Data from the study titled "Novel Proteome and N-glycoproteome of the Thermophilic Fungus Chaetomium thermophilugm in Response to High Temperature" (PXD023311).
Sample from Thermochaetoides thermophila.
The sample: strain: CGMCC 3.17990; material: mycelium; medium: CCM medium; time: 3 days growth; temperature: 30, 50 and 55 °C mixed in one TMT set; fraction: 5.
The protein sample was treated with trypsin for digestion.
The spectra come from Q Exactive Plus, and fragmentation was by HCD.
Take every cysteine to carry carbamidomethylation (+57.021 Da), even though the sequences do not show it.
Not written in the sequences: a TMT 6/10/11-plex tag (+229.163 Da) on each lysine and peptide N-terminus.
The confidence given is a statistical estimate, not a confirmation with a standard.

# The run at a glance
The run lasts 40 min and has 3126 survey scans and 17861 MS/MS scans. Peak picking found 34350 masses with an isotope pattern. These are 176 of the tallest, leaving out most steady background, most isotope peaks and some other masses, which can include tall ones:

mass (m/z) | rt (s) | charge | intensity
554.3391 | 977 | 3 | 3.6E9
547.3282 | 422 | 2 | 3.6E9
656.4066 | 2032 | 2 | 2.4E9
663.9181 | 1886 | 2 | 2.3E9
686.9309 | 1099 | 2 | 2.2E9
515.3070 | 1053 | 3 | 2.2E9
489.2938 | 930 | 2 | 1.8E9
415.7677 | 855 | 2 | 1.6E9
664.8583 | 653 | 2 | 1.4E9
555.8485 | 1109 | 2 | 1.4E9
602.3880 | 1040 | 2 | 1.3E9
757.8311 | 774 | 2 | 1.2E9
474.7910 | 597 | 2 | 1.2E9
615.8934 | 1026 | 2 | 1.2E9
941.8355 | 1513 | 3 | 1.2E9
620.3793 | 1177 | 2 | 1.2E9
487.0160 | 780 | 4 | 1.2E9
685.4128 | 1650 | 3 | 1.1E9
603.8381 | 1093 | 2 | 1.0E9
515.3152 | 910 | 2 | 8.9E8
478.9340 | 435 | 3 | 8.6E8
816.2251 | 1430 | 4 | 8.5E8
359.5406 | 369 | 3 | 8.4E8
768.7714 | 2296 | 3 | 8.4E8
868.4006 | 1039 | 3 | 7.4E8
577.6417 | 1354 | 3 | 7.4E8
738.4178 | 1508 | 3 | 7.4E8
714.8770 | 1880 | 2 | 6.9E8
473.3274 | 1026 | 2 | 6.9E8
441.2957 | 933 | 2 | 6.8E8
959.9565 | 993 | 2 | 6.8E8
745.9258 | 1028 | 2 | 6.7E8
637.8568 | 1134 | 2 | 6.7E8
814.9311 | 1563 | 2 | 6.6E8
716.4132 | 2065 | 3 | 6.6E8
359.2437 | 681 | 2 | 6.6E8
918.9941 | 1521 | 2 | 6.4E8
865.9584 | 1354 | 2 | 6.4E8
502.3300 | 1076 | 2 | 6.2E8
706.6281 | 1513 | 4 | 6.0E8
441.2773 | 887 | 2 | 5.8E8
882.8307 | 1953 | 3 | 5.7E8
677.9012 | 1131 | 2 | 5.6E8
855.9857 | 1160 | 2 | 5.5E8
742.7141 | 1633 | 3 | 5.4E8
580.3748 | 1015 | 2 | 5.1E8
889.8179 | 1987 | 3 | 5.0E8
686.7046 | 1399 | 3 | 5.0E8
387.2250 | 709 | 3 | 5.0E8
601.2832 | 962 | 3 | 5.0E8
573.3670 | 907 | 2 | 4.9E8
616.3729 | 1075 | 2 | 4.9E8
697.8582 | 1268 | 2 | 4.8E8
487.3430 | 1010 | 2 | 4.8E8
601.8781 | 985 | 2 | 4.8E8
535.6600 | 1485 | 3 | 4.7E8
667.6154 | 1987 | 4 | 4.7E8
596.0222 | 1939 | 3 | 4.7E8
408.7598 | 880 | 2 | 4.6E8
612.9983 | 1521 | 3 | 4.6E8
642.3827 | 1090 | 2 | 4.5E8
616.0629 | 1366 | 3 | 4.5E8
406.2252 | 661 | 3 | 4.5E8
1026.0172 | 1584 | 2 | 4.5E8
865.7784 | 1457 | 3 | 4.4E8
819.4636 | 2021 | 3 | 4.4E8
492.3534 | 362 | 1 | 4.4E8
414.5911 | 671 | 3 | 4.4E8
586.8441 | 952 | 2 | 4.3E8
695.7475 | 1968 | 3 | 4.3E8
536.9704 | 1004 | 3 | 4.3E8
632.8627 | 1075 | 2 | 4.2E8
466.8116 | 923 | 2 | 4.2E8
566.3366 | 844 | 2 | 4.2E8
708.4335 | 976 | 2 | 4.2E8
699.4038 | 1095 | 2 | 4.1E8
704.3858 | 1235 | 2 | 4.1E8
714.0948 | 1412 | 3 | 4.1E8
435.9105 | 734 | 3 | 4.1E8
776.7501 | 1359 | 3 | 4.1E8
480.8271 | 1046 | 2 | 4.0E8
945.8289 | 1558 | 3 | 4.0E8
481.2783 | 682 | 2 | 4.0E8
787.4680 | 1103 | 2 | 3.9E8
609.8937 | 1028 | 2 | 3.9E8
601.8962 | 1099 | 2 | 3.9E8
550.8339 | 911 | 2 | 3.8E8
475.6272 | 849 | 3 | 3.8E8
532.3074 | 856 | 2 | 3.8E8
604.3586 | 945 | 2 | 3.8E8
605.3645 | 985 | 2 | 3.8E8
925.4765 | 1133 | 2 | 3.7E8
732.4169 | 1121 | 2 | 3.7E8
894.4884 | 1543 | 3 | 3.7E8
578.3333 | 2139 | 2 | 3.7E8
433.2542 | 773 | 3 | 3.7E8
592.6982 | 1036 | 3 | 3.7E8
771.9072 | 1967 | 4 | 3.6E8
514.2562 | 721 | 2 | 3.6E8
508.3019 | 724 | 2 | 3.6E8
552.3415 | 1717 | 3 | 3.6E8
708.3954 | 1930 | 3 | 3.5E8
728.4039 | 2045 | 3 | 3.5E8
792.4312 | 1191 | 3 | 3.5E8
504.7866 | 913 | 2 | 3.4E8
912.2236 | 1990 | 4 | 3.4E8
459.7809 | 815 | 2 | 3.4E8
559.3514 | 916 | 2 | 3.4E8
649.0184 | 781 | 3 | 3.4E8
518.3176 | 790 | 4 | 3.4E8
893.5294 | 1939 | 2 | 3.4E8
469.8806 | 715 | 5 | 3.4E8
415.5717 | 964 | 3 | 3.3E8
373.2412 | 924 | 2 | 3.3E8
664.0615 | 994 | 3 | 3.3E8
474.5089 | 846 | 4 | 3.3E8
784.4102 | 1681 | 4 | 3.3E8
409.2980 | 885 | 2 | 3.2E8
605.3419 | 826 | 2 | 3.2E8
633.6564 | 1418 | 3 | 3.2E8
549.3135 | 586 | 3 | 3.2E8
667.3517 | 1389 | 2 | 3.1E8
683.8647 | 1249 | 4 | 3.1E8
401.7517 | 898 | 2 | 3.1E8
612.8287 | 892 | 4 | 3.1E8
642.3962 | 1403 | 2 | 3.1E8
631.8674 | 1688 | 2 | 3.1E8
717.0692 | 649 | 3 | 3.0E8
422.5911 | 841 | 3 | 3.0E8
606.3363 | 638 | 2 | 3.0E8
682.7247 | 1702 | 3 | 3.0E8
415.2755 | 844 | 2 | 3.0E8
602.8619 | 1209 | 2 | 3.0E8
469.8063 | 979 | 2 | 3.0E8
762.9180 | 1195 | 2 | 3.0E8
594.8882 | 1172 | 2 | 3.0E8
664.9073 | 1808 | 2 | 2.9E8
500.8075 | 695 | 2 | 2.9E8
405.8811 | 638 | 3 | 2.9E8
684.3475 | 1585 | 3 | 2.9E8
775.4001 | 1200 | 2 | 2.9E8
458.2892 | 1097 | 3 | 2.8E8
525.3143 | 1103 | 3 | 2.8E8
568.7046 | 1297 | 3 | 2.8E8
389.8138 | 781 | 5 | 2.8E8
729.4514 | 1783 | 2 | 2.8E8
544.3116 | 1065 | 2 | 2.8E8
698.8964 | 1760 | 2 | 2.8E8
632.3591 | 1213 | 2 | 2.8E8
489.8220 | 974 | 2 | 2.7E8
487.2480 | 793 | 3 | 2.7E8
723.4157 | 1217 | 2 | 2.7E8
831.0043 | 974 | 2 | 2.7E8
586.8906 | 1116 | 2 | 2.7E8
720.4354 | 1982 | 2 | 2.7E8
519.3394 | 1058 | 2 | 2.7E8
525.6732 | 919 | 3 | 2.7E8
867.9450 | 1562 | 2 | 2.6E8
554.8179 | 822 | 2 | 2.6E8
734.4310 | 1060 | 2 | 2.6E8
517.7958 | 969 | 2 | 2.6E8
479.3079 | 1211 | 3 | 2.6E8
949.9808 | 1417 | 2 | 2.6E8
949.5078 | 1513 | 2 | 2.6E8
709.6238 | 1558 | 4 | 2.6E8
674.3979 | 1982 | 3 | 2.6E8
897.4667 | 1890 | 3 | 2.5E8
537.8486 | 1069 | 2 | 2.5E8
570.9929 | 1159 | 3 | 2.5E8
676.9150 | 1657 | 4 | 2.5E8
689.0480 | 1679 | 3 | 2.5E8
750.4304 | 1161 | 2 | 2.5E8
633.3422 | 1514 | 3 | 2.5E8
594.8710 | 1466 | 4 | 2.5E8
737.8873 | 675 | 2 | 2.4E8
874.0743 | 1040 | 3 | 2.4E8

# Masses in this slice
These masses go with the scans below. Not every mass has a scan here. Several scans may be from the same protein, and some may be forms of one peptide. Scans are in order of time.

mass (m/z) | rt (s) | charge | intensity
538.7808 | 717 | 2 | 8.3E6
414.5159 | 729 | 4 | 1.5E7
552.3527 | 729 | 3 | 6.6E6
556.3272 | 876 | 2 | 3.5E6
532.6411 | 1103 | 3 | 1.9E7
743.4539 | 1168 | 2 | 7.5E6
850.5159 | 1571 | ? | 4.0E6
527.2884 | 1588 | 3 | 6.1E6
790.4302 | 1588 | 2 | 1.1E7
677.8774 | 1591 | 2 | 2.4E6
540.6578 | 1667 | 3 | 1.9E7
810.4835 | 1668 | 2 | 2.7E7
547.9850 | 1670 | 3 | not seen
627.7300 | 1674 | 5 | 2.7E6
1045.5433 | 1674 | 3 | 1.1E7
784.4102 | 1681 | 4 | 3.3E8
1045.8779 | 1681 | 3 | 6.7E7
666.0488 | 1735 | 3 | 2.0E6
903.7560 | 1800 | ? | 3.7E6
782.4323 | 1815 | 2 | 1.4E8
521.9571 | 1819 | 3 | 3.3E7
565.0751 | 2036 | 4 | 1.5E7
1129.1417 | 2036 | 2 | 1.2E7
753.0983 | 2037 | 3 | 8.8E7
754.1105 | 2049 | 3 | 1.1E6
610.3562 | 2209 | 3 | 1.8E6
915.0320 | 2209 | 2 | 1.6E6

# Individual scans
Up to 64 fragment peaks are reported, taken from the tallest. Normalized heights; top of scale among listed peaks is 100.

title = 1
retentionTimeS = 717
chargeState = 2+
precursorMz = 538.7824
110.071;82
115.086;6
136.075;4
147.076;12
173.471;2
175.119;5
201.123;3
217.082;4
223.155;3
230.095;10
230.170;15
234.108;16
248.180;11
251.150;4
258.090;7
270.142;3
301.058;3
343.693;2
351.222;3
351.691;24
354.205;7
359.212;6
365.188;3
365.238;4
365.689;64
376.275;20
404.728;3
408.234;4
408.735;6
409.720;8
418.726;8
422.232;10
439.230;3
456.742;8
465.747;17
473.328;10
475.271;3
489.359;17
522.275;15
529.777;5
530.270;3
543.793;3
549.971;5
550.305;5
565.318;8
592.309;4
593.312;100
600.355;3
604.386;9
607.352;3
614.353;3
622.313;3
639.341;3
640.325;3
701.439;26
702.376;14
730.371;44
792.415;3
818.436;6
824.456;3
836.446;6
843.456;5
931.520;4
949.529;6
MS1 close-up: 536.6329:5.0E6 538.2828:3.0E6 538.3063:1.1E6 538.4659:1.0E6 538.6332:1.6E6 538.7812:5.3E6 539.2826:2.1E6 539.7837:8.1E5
First choice: EYAHLSQ - 0.98
Protein: Isovaleryl-CoA dehydrogenase-like protein (CTHT_0013310, G0S1E5, Chaetomium thermophilum)
Matched peaks:
593.312  b3
110.071  imm(H)
365.689  b4 2+
730.371  b4
465.747  b6 2+
234.108  y2
522.275  b2
230.170  tag ion
702.376  a4
147.076  y1
422.232  b5 2+
456.742  b6-H2O 2+
565.318  a3
359.212  b1
843.456  b5
529.777  parent-H2O 2+
217.082  y2-NH3
136.075  imm(Y)
251.150  internal HL
530.270  parent-NH3 2+
223.155  internal HL-CO
201.123  internal LS

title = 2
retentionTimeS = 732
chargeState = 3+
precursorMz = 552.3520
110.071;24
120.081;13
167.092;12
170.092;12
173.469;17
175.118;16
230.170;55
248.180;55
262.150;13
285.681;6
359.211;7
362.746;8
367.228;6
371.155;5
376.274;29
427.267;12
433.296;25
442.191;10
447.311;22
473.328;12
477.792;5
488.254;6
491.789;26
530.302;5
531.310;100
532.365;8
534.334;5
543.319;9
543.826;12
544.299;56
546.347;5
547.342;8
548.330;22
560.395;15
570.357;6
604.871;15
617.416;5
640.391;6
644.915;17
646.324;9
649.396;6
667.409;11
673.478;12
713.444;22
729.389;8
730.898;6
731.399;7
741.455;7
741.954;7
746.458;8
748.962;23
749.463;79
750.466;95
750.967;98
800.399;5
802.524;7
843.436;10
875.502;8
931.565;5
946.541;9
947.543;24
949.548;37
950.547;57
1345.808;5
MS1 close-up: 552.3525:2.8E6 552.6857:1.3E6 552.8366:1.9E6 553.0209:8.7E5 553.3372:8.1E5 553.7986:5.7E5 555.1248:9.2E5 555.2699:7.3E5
First choice: HKEELIAK - 0.99
Protein: ATP synthase F(0) complex subunit e, mitochondrial (CTHT_0056980, G0SCF0, Chaetomium thermophilum)
Matched peaks:
230.170  tag ion
376.274  y1
491.789  b4 2+
110.071  imm(H)
548.330  b5 2+
447.311  y2
644.915  y7 2+
604.871  b6 2+
560.395  y3
427.267  b3 2+
673.478  y4
362.746  b2 2+
802.524  y5
640.391  b7 2+
367.228  b1
546.347  parent-H2O 3+
931.565  y6

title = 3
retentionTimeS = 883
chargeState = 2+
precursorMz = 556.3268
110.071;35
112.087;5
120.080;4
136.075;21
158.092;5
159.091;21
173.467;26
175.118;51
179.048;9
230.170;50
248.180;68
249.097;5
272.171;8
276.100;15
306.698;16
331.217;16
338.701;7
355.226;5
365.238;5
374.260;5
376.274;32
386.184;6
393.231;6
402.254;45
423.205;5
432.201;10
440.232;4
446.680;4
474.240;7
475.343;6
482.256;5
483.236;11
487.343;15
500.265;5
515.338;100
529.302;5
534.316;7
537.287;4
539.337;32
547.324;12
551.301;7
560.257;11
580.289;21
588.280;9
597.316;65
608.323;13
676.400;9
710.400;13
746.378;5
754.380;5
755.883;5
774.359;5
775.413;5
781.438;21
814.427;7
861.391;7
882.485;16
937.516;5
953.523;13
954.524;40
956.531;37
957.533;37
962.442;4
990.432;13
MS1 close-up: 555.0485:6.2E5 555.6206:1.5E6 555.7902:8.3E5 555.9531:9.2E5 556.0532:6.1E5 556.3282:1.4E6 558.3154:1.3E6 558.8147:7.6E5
First choice: TAIPPPMR - 0.99
Protein: aldehyde dehydrogenase (NAD(+)) (CTHT_0012800, G0S195, Chaetomium thermophilum)
Matched peaks:
515.338  b3
597.316  y5
175.118  y1
230.170  tag ion
402.254  b2
781.438  y7
580.289  y5-NH3
331.217  b1
487.343  a3
710.400  y6
547.324  parent-H2O 2+
483.236  y4-NH3
386.184  y3-NH3
423.205  internal PPPM
482.256  y4-H2O
158.092  y1-NH3
500.265  y4
112.087  imm(R-NH3)
374.260  a2

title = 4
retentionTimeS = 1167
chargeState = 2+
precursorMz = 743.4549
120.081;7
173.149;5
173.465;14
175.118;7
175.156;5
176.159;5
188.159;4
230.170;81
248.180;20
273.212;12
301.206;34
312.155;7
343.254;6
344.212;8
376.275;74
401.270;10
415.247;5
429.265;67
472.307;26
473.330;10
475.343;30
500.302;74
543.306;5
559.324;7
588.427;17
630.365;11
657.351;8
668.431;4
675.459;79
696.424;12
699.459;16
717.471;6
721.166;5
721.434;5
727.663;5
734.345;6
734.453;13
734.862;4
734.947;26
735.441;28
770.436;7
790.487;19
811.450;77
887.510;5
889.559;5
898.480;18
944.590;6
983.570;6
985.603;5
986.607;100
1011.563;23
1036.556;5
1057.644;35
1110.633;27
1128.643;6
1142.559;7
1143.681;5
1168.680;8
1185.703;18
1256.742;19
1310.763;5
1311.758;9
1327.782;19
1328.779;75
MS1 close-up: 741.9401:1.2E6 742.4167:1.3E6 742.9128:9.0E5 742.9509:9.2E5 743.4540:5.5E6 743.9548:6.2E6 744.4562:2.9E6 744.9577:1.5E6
First choice: AQAPVDSLVK - 0.99
Protein: arginine--tRNA ligase (CTHT_0039930, G0S8Q1, Chaetomium thermophilum)
Matched peaks:
986.607  y7
230.170  tag ion
675.459  y4
811.450  b6
500.302  b3
376.275  y1
429.265  b2
1057.644  y8
301.206  b1
475.343  y2
1110.633  b9
472.307  a3
734.947  parent-NH3 2+
1011.563  b8
790.487  y5
1185.703  y9
898.480  b7
588.427  y3
734.453  parent-H2O 2+
273.212  a1
696.424  b5
401.270  a2
1168.680  y9-NH3
312.155  internal PVD
983.570  a8
889.559  y6
668.431  a5

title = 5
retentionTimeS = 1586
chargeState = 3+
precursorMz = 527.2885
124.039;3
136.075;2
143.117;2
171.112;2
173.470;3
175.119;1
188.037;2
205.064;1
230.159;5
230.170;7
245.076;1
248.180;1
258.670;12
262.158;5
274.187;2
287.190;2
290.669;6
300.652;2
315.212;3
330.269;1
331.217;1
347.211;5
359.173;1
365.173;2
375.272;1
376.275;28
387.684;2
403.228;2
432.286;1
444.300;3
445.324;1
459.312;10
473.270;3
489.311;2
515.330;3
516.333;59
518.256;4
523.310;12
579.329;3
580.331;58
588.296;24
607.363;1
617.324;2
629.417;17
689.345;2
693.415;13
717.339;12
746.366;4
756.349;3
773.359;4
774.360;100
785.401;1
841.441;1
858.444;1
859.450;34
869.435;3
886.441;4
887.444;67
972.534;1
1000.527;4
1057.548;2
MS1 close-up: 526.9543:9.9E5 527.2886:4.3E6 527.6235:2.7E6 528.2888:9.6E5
First choice: GWDEGLLGM(ox)K - 0.99
Protein: peptidylprolyl isomerase (CTHT_0068320, G0SH14, Chaetomium thermophilum)
Matched peaks:
774.360  b5
887.444  b6
516.333  y3-CH4SO
580.331  y3
859.450  a6
376.275  y1
588.296  b3
629.417  y4-CH4SO
693.415  y4
258.670  y3-CH4SO 2+
523.310  y2
717.339  b4
459.312  y2-CH4SO
230.170  tag ion
290.669  y3 2+
347.211  y4 2+
262.158  y2 2+
230.159  y2-CH4SO 2+
746.366  a5
1000.527  b7
869.435  b6-H2O
756.349  b5-H2O
315.212  y4-CH4SO 2+
473.270  b2
171.112  internal GL
1057.548  b8
689.345  a4
287.190  b1
143.117  internal GL-CO
205.064  internal GM(ox)
972.534  a7
245.076  internal DE

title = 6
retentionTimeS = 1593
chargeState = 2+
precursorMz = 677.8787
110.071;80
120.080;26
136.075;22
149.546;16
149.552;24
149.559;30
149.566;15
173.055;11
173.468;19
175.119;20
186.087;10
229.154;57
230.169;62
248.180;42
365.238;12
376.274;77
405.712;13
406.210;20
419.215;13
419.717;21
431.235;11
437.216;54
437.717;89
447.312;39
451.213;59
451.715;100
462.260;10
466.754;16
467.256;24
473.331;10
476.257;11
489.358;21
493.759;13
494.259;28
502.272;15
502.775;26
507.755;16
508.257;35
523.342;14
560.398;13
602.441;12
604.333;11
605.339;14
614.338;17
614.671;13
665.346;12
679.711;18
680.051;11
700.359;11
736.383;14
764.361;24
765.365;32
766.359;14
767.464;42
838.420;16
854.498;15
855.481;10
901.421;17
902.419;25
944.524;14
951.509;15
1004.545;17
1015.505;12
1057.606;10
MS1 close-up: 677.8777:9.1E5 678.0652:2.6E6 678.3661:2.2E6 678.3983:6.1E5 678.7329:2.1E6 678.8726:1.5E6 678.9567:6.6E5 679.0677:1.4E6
First choice: none found

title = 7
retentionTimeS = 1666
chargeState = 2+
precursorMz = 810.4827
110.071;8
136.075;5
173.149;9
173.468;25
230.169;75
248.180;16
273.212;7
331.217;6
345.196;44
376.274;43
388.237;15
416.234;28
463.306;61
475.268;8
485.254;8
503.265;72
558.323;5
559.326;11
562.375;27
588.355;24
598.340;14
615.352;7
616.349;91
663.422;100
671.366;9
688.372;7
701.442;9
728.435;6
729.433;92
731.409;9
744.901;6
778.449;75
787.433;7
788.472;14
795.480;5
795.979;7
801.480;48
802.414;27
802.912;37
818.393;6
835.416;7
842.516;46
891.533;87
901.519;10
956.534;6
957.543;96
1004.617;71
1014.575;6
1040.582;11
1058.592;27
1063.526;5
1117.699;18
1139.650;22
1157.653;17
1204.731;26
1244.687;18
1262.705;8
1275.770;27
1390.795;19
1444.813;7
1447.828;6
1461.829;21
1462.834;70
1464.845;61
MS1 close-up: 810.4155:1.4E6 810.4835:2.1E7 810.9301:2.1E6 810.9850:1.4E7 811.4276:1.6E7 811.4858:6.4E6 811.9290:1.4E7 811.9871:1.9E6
First choice: DASIILDTVSK - 0.99
Protein: aldehyde dehydrogenase (NAD(+)) (CTHT_0012800, G0S195, Chaetomium thermophilum)
Matched peaks:
663.422  y4
957.543  b7
729.433  b5
616.349  b4
891.533  y6
778.449  y5
230.169  tag ion
503.265  b3
1004.617  y7
463.306  y2
801.480  parent-H2O 2+
842.516  b6
345.196  b1
376.274  y1
416.234  b2
562.375  y3
1058.592  b8
1275.770  y10
1204.731  y9
588.355  a4
1139.650  b9-H2O
1244.687  b10
1117.699  y8
1157.653  b9
388.237  a2
598.340  b4-H2O
1040.582  b8-H2O
701.442  a5
475.268  a3
485.254  b3-H2O

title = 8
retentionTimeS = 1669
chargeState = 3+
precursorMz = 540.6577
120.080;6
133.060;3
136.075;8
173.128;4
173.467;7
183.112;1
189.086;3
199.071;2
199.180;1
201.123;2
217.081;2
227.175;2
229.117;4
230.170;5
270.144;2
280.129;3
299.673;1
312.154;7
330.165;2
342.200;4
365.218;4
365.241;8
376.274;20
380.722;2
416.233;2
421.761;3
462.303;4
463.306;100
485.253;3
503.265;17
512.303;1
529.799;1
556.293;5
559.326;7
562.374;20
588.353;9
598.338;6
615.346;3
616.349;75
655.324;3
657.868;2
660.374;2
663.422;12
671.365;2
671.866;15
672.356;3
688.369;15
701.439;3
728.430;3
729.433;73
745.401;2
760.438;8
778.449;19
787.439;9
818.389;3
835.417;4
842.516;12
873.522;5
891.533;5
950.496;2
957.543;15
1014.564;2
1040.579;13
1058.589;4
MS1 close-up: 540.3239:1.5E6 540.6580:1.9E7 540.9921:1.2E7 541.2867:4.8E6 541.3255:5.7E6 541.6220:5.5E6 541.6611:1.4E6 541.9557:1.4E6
Same neutral mass as scan 7, in a different charge state and at about the same time. Shared peaks include that scan's b7, b8, y1, y2, y3, y4, y5 and y6.
First choice: DASIILDTVSK - 0.99
Protein: aldehyde dehydrogenase (NAD(+)) (CTHT_0012800, G0S195, Chaetomium thermophilum)
Matched peaks:
463.306  y2
616.349  b4
729.433  b5
562.374  y3
376.274  y1
778.449  y5
503.265  b3
957.543  b7
1040.579  b8-H2O
663.422  y4
842.516  b6
588.353  a4
760.438  y5-H2O
312.154  internal LDT-H2O
598.338  b4-H2O
230.170  tag ion
891.533  y6
873.522  y6-H2O
173.128  internal SI-CO
229.117  internal LD
1058.589  b8
342.200  internal ILD
701.439  a5
485.253  b3-H2O
189.086  internal DT-CO
201.123  internal SI
227.175  internal II
217.081  internal DT
416.233  b2
199.071  internal DT-H2O
380.722  y5-H2O 2+
330.165  internal LDT
199.180  internal II-CO
183.112  internal SI-H2O

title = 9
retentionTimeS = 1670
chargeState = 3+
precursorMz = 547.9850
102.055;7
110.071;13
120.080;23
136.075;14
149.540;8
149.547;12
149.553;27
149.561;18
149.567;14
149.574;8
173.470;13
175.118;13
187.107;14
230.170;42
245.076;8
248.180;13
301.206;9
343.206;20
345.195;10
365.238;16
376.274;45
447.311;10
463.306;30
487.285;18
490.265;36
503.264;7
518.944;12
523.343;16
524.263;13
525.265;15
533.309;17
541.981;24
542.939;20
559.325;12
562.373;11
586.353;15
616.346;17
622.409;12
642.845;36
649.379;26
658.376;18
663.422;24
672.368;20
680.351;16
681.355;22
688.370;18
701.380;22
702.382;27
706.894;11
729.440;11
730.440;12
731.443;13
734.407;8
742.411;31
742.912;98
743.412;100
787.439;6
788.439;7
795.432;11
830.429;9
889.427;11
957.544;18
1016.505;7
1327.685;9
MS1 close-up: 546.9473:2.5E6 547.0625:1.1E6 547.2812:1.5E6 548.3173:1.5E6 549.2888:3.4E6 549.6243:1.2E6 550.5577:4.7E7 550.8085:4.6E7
Relative to scan 8, the neutral mass is about 21.98 Da heavier. Shared peaks include that scan's b3, b4, y1, y2, y3 and y4.
First choice: DASIILDTVSK and a sodium ion in place of a proton (+21.982 Da), position not fixed by the fragments - 0.90
Protein: aldehyde dehydrogenase (NAD(+)) (CTHT_0012800, G0S195, Chaetomium thermophilum)
Matched peaks:
376.274  y1
230.170  tag ion
463.306  y2
649.379  y10 2+
663.422  y4
541.981  parent-H2O 3+
616.346  b4
562.373  y3
345.195  b1
503.264  b3

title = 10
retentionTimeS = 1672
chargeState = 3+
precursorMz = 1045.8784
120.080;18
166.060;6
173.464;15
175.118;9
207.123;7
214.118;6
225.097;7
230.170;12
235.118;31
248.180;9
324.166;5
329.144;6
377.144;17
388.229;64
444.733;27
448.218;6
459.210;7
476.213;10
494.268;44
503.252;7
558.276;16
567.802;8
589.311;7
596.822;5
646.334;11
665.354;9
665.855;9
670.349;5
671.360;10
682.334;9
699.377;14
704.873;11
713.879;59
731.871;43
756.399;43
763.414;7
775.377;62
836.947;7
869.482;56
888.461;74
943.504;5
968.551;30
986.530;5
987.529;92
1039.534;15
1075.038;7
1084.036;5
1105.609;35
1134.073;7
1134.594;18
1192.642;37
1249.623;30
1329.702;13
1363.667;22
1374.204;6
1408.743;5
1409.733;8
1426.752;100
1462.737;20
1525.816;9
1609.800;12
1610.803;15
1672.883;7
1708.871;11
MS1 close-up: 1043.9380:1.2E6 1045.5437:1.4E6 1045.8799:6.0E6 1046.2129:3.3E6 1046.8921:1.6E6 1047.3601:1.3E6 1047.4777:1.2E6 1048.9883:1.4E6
First choice: GSNTGELVFDNVFVPHSHVLGPVN(deam)GGVR at M+1 - 0.90
Protein: Isovaleryl-CoA dehydrogenase-like protein (CTHT_0013310, G0S1E5, Chaetomium thermophilum)
Matched peaks:
1426.752  y14
987.529  b8
888.461  b7
388.229  y4
775.377  b6
713.879  y14 2+
869.482  y9
756.399  y8
1192.642  y12
1105.609  y11
235.118  internal PH
968.551  y10
1249.623  b10
1363.667  b11
1462.737  b12
120.080  imm(F)
1134.594  b9
377.144  internal FDN
558.276  internal PHSHV
1039.534  parent-H2O 3+
1610.803  b13 isotope
699.377  y7
1329.702  y13
1609.800  b13
230.170  tag ion
1708.871  b14
646.334  b5
704.873  y14-H2O 2+
476.213  internal VFDN
671.360  internal PHSHVL
1525.816  y15
175.118  y1
665.855  y13 2+ isotope
665.354  y13 2+
1409.733  y14-NH3
1672.883  y16
207.123  internal PH-CO
459.210  internal PHSH
225.097  internal HS
503.252  y5
1075.038  b18-H2O 2+
836.947  y16 2+
763.414  y15 2+
589.311  b4
1374.204  b24 2+
214.118  internal NV
329.144  internal DNV
943.504  y18 2+
596.822  y12 2+
324.166  internal SHV
1408.743  y14-H2O
1084.036  b18 2+

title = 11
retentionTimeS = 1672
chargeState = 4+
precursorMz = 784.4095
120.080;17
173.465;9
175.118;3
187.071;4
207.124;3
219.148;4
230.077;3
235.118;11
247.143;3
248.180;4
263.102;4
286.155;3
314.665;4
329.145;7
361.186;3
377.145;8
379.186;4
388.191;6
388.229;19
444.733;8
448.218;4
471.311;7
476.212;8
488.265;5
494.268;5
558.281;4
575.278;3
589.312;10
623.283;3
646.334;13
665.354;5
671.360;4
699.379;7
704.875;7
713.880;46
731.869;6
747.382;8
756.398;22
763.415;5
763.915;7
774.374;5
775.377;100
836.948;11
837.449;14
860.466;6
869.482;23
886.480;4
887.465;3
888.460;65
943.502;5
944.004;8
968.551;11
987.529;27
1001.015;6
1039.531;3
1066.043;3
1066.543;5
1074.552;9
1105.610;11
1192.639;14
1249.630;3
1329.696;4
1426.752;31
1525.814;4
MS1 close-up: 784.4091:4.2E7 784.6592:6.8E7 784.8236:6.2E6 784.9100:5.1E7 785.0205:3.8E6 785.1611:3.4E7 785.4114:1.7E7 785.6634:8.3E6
First choice: GSNTGELVFDNVFVPHSHVLGPVN(deam)GGVR - 0.98
Protein: Isovaleryl-CoA dehydrogenase-like protein (CTHT_0013310, G0S1E5, Chaetomium thermophilum)
Matched peaks:
775.377  b6
888.460  b7
713.880  y14 2+
1426.752  y14
987.529  b8
869.482  y9
756.398  y8
388.229  y4
120.080  imm(F)
837.449  y16 2+ isotope
1192.639  y12
646.334  b5
1105.610  y11
968.551  y10
235.118  internal PH
836.948  y16 2+
589.312  b4
1074.552  y20 2+
377.145  internal FDN
476.212  internal VFDN
747.382  a6
944.004  y18 2+ isotope
763.915  y15 2+ isotope
329.145  internal DNV
704.875  y14-H2O 2+
699.379  y7
1001.015  y19 2+
860.466  a7
1066.543  y20-NH3 2+ isotope
488.265  b3
943.502  y18 2+
665.354  y13 2+
763.415  y15 2+
187.071  internal GE
558.281  internal PHSHV
671.360  internal PHSHVL
886.480  y17 2+
219.148  internal VF-CO
263.102  internal FD
1329.696  y13
1525.814  y15
230.077  internal DN
1066.043  y20-NH3 2+
361.186  internal NVF
247.143  internal VF
1249.630  b10
207.124  internal PH-CO
175.118  y1

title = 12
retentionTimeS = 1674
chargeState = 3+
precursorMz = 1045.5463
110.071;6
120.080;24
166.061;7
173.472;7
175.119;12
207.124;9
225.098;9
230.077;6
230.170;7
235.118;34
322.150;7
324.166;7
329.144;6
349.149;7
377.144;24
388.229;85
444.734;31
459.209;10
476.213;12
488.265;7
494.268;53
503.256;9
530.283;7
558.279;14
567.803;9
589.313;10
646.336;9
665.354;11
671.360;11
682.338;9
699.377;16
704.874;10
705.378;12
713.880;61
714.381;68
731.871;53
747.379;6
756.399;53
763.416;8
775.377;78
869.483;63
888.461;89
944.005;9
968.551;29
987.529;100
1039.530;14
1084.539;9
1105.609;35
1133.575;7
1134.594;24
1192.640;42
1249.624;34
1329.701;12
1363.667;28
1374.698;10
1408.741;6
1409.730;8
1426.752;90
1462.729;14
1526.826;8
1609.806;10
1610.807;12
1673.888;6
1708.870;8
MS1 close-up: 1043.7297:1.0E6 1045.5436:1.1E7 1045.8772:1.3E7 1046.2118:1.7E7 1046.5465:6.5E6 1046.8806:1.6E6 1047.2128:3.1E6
Same neutral mass as scan 11, in a different charge state and at about the same time. Shared peaks include that scan's y10, y11, y12, y13, y13 2+, y14, y14 2+ and y15 2+.
First choice: GSNTGELVFDNVFVPHSHVLGPVN(deam)GGVR - 0.99
Protein: Isovaleryl-CoA dehydrogenase-like protein (CTHT_0013310, G0S1E5, Chaetomium thermophilum)
Matched peaks:
987.529  b8
1426.752  y14
888.461  b7
388.229  y4
775.377  b6
714.381  y14 2+ isotope
869.483  y9
713.880  y14 2+
756.399  y8
1192.640  y12
1105.609  y11
1249.624  b10
235.118  internal PH
968.551  y10
1363.667  b11
1134.594  b9
120.080  imm(F)
377.144  internal FDN
699.377  y7
1462.729  b12
558.279  internal PHSHV
1610.807  b13 isotope
476.213  internal VFDN
1329.701  y13
175.119  y1
705.378  y14-H2O 2+ isotope
665.354  y13 2+
671.360  internal PHSHVL
459.209  internal PHSH
589.313  b4
1609.806  b13
704.874  y14-H2O 2+
646.336  b5
225.098  internal HS
207.124  internal PH-CO
503.256  y5
1708.870  b14
763.416  y15 2+
1409.730  y14-NH3
230.170  tag ion
322.150  internal PHS
324.166  internal SHV
488.265  b3
1133.575  b19 2+
329.144  internal DNV
747.379  a6
110.071  imm(H)
1408.741  y14-H2O
230.077  internal DN

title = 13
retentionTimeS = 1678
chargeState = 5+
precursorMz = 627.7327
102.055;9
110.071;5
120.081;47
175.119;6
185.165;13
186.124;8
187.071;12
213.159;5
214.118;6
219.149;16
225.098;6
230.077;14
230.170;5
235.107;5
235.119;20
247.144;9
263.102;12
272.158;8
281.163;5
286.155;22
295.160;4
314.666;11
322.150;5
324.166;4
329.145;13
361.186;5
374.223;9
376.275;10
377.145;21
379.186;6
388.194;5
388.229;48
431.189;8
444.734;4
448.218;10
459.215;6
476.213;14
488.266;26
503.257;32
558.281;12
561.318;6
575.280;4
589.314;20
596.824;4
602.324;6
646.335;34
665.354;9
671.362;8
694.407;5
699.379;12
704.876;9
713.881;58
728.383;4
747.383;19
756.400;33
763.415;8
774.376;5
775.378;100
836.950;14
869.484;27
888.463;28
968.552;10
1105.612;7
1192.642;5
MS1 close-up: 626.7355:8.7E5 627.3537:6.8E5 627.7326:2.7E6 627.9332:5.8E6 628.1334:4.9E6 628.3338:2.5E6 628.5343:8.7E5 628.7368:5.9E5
The same neutral mass as scan 12, in a different charge state and at about the same time. Shared peaks include scan 12's y8, y9, y10, y11, y12, y13 2+, y14 2+ and y15 2+.
First choice: GSNTGELVFDNVFVPHSHVLGPVN(deam)GGVR - 0.90
Protein: Isovaleryl-CoA dehydrogenase-like protein (CTHT_0013310, G0S1E5, Chaetomium thermophilum)
Matched peaks:
775.378  b6
713.881  y14 2+
388.229  y4
120.081  imm(F)
646.335  b5
756.400  y8
503.257  y5
888.463  b7
869.484  y9
488.266  b3
377.145  internal FDN
589.314  b4
235.119  internal PH
747.383  a6
219.149  internal VF-CO
230.077  internal DN
836.950  y16 2+
476.213  internal VFDN
329.145  internal DNV
185.165  internal LV-CO
699.379  y7
263.102  internal FD
558.281  internal PHSHV
187.071  internal GE
968.552  y10
374.223  b2
704.876  y14-H2O 2+
247.144  internal VF
665.354  y13 2+
102.055  imm(E)
671.362  internal PHSHVL
186.124  internal NV-CO
763.415  y15 2+
1105.612  y11
561.318  a4
214.118  internal NV
225.098  internal HS
175.119  y1
602.324  y6
213.159  internal LV
1192.642  y12
235.107  internal FD-CO
230.170  tag ion
110.071  imm(H)
361.186  internal NVF
322.150  internal PHS
596.824  y12 2+
324.166  internal SHV

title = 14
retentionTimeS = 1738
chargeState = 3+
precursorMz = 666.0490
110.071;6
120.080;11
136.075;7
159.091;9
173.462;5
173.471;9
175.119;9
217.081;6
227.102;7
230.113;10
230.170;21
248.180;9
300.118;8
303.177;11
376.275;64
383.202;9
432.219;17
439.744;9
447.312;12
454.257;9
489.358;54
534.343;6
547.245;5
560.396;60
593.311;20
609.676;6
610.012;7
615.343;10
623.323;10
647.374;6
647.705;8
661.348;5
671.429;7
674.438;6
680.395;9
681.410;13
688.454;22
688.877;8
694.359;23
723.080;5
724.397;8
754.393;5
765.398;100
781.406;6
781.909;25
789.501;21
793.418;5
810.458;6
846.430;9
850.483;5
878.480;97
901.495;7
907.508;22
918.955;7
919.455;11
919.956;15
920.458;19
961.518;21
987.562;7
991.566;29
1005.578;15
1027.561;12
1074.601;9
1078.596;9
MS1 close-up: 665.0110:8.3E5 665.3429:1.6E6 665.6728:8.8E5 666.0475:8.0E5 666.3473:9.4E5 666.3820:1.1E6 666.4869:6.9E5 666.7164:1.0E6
First choice: TEYAALISETQAIK - 0.99
Protein: Dynein heavy chain, cytoplasmic (CTHT_0038920, G0S3U5, Chaetomium thermophilum)
Matched peaks:
765.398  b5
878.480  b6
376.275  y1
560.396  y3
489.358  y2
991.566  b7
694.359  b4
688.454  y4
789.501  y5
230.170  tag ion
1005.578  y7
623.323  b3
230.113  internal TQ
1078.596  b8
136.075  imm(Y)
671.429  y4-NH3
987.562  y7-H2O
217.081  internal SE
850.483  a6

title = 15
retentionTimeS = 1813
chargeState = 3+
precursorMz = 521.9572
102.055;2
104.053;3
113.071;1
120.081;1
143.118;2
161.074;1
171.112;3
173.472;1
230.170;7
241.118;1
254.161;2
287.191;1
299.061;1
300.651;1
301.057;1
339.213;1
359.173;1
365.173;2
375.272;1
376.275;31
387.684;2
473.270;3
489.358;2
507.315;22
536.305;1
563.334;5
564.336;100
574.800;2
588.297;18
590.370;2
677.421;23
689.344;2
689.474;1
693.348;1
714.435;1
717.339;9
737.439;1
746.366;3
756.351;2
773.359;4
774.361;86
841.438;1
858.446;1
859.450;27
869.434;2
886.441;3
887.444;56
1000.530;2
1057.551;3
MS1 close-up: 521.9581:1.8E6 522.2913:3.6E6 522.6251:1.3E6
Compared with scan 5, the neutral mass is about 15.99 Da lighter. The peaks in common include scan 5's b2, b3, b4, b5, b6, b7, b8 and y1. Shifted by that mass, divided by the ion's charge: scan 5's y2 to 507.315, y2 2+ to 254.161, y3 to 564.336, y4 to 677.421, y4 2+ to 339.213.
First choice: GWDEGLLGMK - 0.99
Protein: peptidylprolyl isomerase (CTHT_0068320, G0SH14, Chaetomium thermophilum)
Matched peaks:
564.336  y3
774.361  b5
887.444  b6
376.275  y1
859.450  a6
677.421  y4
507.315  y2
588.297  b3
717.339  b4
230.170  tag ion
746.366  a5
1057.551  b8
104.053  imm(M)
473.270  b2
171.112  internal GL
869.434  b6-H2O
756.351  b5-H2O
1000.530  b7
689.344  a4
143.118  internal GL-CO
102.055  imm(E)
254.161  y2 2+
287.191  b1
339.213  y4 2+

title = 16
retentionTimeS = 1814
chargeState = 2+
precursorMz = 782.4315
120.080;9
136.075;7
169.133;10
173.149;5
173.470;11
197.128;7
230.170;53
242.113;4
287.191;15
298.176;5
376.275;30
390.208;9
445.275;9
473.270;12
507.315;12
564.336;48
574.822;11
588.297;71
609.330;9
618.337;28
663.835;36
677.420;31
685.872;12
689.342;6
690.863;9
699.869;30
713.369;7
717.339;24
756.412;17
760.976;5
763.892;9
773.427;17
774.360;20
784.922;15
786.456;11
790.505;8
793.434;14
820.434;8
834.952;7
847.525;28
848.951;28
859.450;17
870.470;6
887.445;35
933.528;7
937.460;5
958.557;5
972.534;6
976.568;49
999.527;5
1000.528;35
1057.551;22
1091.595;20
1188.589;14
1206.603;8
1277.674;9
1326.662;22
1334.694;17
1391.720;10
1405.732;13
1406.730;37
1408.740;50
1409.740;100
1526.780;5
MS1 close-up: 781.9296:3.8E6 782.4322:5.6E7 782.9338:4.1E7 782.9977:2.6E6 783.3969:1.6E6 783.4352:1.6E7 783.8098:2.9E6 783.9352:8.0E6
The same neutral mass as scan 15, in a different charge state and at about the same time. Shared peaks include that scan's b5, b6, b7, b8, y1, y2, y3 and y4.
First choice: GWDEGLLGMK - 0.99
Protein: peptidylprolyl isomerase (CTHT_0068320, G0SH14, Chaetomium thermophilum)
Matched peaks:
588.297  b3
230.170  tag ion
976.568  y7
564.336  y3
1000.528  b7
887.445  b6
677.420  y4
376.275  y1
847.525  y6
717.339  b4
1057.551  b8
774.360  b5
1091.595  y8
859.450  a6
773.427  parent-H2O 2+
287.191  b1
1188.589  b9
473.270  b2
507.315  y2
1277.674  y9
445.275  a2
790.505  y5
972.534  a7
689.342  a4
958.557  y7-H2O

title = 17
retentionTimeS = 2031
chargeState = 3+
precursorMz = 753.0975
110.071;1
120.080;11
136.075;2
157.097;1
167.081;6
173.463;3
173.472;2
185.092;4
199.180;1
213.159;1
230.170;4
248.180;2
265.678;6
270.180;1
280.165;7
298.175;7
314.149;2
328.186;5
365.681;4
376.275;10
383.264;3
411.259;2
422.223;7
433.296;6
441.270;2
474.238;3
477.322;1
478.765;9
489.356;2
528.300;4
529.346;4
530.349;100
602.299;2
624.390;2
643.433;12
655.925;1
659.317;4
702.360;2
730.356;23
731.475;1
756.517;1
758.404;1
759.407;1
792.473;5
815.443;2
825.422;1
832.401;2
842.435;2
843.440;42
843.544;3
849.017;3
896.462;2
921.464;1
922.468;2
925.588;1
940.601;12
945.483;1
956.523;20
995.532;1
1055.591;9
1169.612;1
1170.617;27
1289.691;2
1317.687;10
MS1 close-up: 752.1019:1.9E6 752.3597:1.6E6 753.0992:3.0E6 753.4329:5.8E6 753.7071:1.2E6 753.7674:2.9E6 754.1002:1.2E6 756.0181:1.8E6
First choice: EDQGALLVDFPSLIPGK - 0.99
Protein: arginine--tRNA ligase (CTHT_0039930, G0S8Q1, Chaetomium thermophilum)
Matched peaks:
530.349  y3
843.440  b6
1170.617  b9
730.356  b5
956.523  b7
643.433  y4
940.601  y7
120.080  imm(F)
376.275  y1
1317.687  b10
1055.591  b8
298.175  internal PSL
280.165  internal PSL-H2O
433.296  y2
265.678  y3 2+
167.081  internal PS-H2O
328.186  internal LVD
230.170  tag ion
659.317  b4
185.092  internal PS
843.544  y6
474.238  b2
411.259  internal PSLI
815.443  a6
1289.691  a10
602.299  b3
441.270  internal LLVD
702.360  a5
825.422  b6-H2O
157.097  internal PS-CO
756.517  y5
213.159  internal LV

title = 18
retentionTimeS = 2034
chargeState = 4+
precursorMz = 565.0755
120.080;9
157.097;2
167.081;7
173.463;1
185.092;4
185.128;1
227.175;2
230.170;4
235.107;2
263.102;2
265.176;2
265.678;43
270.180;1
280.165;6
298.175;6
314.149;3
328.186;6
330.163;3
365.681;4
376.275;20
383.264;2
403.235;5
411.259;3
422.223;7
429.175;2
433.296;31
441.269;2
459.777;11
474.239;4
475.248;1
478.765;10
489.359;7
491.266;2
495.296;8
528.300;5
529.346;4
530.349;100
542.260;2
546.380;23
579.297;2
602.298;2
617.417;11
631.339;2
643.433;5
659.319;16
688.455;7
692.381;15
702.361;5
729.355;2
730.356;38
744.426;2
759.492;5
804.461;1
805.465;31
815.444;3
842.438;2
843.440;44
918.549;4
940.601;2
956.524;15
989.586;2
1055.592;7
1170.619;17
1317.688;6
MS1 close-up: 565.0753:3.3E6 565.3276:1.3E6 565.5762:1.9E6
The same neutral mass as scan 17, at another charge and at about the same time. Recurring here: scan 17's b9, b10, y1, y2, y3, y3 2+, y4 and y7.
First choice: EDQGALLVDFPSLIPGK - 0.99
Protein: arginine--tRNA ligase (CTHT_0039930, G0S8Q1, Chaetomium thermophilum)
Matched peaks:
530.349  y3
843.440  b6
265.678  y3 2+
730.356  b5
433.296  y2
376.275  y1
1170.619  b9
659.319  b4
956.524  b7
120.080  imm(F)
167.081  internal PS-H2O
1055.592  b8
280.165  internal PSL-H2O
1317.688  b10
328.186  internal LVD
298.175  internal PSL
702.361  a5
643.433  y4
230.170  tag ion
185.092  internal PS
474.239  b2
815.444  a6
411.259  internal PSLI
602.298  b3
940.601  y7
157.097  internal PS-CO
235.107  internal DF-CO
441.269  internal LLVD
227.175  internal LL
263.102  internal DF
185.128  internal AL

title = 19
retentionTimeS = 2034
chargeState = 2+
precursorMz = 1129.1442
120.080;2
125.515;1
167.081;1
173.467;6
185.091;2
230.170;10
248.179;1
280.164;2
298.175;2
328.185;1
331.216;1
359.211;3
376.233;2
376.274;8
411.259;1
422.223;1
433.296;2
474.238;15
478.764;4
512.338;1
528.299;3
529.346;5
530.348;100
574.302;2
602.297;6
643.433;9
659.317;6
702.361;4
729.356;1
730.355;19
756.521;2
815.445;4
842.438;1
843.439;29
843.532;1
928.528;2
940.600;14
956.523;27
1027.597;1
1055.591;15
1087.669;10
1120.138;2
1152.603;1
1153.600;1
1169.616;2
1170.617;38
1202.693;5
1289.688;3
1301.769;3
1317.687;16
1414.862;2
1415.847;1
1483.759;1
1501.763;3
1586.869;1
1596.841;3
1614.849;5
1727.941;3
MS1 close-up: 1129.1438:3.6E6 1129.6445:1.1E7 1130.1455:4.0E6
Same neutral mass as scan 18, at another charge and at about the same time. The peaks in common include that scan's b8, b9, b10, y1, y2, y3, y4 and y7.
First choice: EDQGALLVDFPSLIPGK - 0.99
Protein: arginine--tRNA ligase (CTHT_0039930, G0S8Q1, Chaetomium thermophilum)
Matched peaks:
530.348  y3
1170.617  b9
843.439  b6
956.523  b7
730.355  b5
1317.687  b10
1055.591  b8
474.238  b2
940.600  y7
1087.669  y8
230.170  tag ion
643.433  y4
376.274  y1
659.317  b4
602.297  b3
1202.693  y9
1614.849  b13
702.361  a5
815.445  a6
1727.941  b14
359.211  b1
1301.769  y10
1289.688  a10
1501.763  b12
1596.841  b13-H2O
756.521  y5
1120.138  parent-H2O 2+
928.528  a7
298.175  internal PSL
433.296  y2
120.080  imm(F)
280.164  internal PSL-H2O
574.302  a3
185.091  internal PS
411.259  internal PSLI
331.216  a1
1483.759  b12-H2O
328.185  internal LVD
167.081  internal PS-H2O
1027.597  a8
1153.600  b9-NH3
512.338  y3-H2O
1152.603  b9-H2O

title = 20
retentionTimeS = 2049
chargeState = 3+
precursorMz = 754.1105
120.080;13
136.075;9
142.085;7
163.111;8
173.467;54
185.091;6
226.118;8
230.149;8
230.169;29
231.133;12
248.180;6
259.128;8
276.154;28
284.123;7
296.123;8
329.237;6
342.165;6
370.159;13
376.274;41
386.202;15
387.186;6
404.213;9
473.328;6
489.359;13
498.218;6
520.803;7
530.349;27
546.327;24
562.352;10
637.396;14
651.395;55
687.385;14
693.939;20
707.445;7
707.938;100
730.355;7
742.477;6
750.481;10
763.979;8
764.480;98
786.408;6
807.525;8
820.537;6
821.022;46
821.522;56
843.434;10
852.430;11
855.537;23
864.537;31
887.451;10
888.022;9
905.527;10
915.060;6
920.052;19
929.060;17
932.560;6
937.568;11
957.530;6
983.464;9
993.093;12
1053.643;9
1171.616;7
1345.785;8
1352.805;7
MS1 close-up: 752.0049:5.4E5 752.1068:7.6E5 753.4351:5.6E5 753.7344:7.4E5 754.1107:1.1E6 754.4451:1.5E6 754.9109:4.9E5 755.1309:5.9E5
First choice: SATGVRVSEKPQADK - 0.35
Matched peaks:
376.274  y1
230.169  tag ion

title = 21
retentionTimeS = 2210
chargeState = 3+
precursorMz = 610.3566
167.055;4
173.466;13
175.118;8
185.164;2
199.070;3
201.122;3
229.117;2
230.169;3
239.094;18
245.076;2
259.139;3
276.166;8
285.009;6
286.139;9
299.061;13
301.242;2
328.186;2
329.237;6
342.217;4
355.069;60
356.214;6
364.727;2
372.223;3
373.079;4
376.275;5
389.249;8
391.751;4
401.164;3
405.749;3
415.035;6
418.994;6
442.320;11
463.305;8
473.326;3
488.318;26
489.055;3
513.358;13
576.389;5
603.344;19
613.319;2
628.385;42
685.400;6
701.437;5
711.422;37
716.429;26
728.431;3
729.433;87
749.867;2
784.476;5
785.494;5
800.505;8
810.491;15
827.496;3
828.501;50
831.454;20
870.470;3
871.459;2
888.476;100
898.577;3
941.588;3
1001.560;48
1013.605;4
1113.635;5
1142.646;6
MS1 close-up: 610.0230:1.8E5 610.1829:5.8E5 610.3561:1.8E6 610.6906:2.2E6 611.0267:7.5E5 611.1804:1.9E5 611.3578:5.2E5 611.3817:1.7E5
First choice: VLADTVLGDLDVLTR - 0.99
Protein: Dynein heavy chain, cytoplasmic (CTHT_0038920, G0S3U5, Chaetomium thermophilum)
Matched peaks:
888.476  y8
729.433  b5
828.501  b6
1001.560  y9
628.385  b4
711.422  b5-H2O
716.429  y6
488.318  y4
831.454  y7
603.344  y5
810.491  b6-H2O
513.358  b3
442.320  b2
286.139  internal LGD
175.118  y1
276.166  y2
800.505  a6
389.249  y3
329.237  b1
1113.635  b9
701.437  a5
401.164  internal GDLD
941.588  b7
870.470  y8-H2O
201.122  internal TV
372.223  y3-NH3
230.169  tag ion
259.139  y2-NH3
229.117  internal DL
328.186  internal LDV
301.242  a1

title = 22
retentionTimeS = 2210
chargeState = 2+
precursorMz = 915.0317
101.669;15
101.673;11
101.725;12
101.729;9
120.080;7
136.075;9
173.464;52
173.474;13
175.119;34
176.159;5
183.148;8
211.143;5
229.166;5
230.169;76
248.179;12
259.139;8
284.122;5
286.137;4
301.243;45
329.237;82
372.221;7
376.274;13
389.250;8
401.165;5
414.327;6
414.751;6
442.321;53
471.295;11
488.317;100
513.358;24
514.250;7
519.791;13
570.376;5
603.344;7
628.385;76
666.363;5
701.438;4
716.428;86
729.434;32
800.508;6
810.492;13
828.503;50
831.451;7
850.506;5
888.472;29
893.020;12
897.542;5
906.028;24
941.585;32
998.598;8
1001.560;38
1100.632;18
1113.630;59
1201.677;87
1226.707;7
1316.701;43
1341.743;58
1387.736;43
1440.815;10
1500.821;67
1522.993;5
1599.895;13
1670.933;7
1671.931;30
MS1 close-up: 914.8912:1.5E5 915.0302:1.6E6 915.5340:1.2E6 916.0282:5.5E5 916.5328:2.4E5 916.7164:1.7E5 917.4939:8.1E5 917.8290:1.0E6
Same neutral mass as scan 21, at another charge and at about the same time. The peaks in common include scan 21's y1, y3, y4, y5, y6, y7, y8 and y9.
First choice: VLADTVLGDLDVLTR - 0.99
Protein: Dynein heavy chain, cytoplasmic (CTHT_0038920, G0S3U5, Chaetomium thermophilum)
Matched peaks:
488.317  y4
1201.677  y11
716.428  y6
329.237  b1
628.385  b4
230.169  tag ion
1500.821  y14
1113.630  b9
1341.743  b11
442.321  b2
828.503  b6
301.243  a1
1387.736  y13
1316.701  y12
1001.560  y9
175.119  y1
729.434  b5
941.585  b7
888.472  y8
906.028  parent-H2O 2+
513.358  b3
1100.632  y10
810.492  b6-H2O
471.295  y4-NH3
1440.815  b12
998.598  b8
259.139  y2-NH3
389.250  y3
831.451  y7
603.344  y5
1226.707  b10
372.221  y3-NH3
414.327  a2
800.508  a6
401.165  internal GDLD
701.438  a5
286.137  internal LGD

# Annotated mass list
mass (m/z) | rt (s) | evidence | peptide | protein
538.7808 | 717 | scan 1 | EYAHLSQ | Isovaleryl-CoA dehydrogenase-like protein (G0S1E5)
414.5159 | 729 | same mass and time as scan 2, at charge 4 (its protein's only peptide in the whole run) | HKEELIAK | ATP synthase F(0) complex subunit e, mitochondrial (G0SCF0) (rests on one peptide)
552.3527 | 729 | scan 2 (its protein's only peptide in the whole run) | HKEELIAK | ATP synthase F(0) complex subunit e, mitochondrial (G0SCF0) (rests on one peptide)
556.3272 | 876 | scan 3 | TAIPPPMR | aldehyde dehydrogenase (NAD(+)) (G0S195)
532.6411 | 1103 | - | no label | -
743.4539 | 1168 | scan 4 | AQAPVDSLVK | arginine--tRNA ligase (G0S8Q1)
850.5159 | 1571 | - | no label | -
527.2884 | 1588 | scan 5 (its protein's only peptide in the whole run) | GWDEGLLGM(ox)K | peptidylprolyl isomerase (G0SH14) (rests on one peptide)
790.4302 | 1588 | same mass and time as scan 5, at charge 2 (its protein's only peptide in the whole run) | GWDEGLLGM(ox)K | peptidylprolyl isomerase (G0SH14) (rests on one peptide)
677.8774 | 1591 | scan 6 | no label | -
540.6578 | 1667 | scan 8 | DASIILDTVSK | aldehyde dehydrogenase (NAD(+)) (G0S195)
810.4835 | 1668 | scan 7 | DASIILDTVSK | aldehyde dehydrogenase (NAD(+)) (G0S195)
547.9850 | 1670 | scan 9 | DASIILDTVSK with a sodium ion in place of a proton (+21.982 Da); the site is not settled | aldehyde dehydrogenase (NAD(+)) (G0S195)
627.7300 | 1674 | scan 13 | GSNTGELVFDNVFVPHSHVLGPVN(deam)GGVR | Isovaleryl-CoA dehydrogenase-like protein (G0S1E5)
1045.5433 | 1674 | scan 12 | GSNTGELVFDNVFVPHSHVLGPVN(deam)GGVR | Isovaleryl-CoA dehydrogenase-like protein (G0S1E5)
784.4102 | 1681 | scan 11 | GSNTGELVFDNVFVPHSHVLGPVN(deam)GGVR | Isovaleryl-CoA dehydrogenase-like protein (G0S1E5)
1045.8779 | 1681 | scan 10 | GSNTGELVFDNVFVPHSHVLGPVN(deam)GGVR at M+1 | Isovaleryl-CoA dehydrogenase-like protein (G0S1E5)
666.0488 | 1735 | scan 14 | TEYAALISETQAIK | Dynein heavy chain, cytoplasmic (G0S3U5)
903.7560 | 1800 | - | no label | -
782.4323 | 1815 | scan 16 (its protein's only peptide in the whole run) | GWDEGLLGMK | peptidylprolyl isomerase (G0SH14) (rests on one peptide)
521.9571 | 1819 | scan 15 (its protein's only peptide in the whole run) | GWDEGLLGMK | peptidylprolyl isomerase (G0SH14) (rests on one peptide)
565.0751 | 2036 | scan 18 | EDQGALLVDFPSLIPGK | arginine--tRNA ligase (G0S8Q1)
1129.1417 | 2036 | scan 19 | EDQGALLVDFPSLIPGK | arginine--tRNA ligase (G0S8Q1)
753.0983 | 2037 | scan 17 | EDQGALLVDFPSLIPGK | arginine--tRNA ligase (G0S8Q1)
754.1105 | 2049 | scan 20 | SATGVRVSEKPQADK (only a guess) | -
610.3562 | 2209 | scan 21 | VLADTVLGDLDVLTR | Dynein heavy chain, cytoplasmic (G0S3U5)
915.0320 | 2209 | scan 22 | VLADTVLGDLDVLTR | Dynein heavy chain, cytoplasmic (G0S3U5)

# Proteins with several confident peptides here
- Scans 1, 10, 11, 12 and 13: 2 peptides of Isovaleryl-CoA dehydrogenase-like protein (CTHT_0013310, G0S1E5, Chaetomium thermophilum). These scans cover residues 258-285 and 433-439 of its 439 residues.
- Scans 3, 7, 8 and 9: 2 peptides of aldehyde dehydrogenase (NAD(+)) (CTHT_0012800, G0S195, Chaetomium thermophilum). These scans cover residues 325-335 and 562-569 of its 608 residues.
- Scans 4, 17, 18 and 19: 2 peptides of arginine--tRNA ligase (CTHT_0039930, G0S8Q1, Chaetomium thermophilum). These scans cover residues 3-12 and 344-360 of its 639 residues.
- Scans 14, 21 and 22: 2 peptides of Dynein heavy chain, cytoplasmic (CTHT_0038920, G0S3U5, Chaetomium thermophilum). These scans cover residues 1879-1893 and 3528-3541 of its 4413 residues.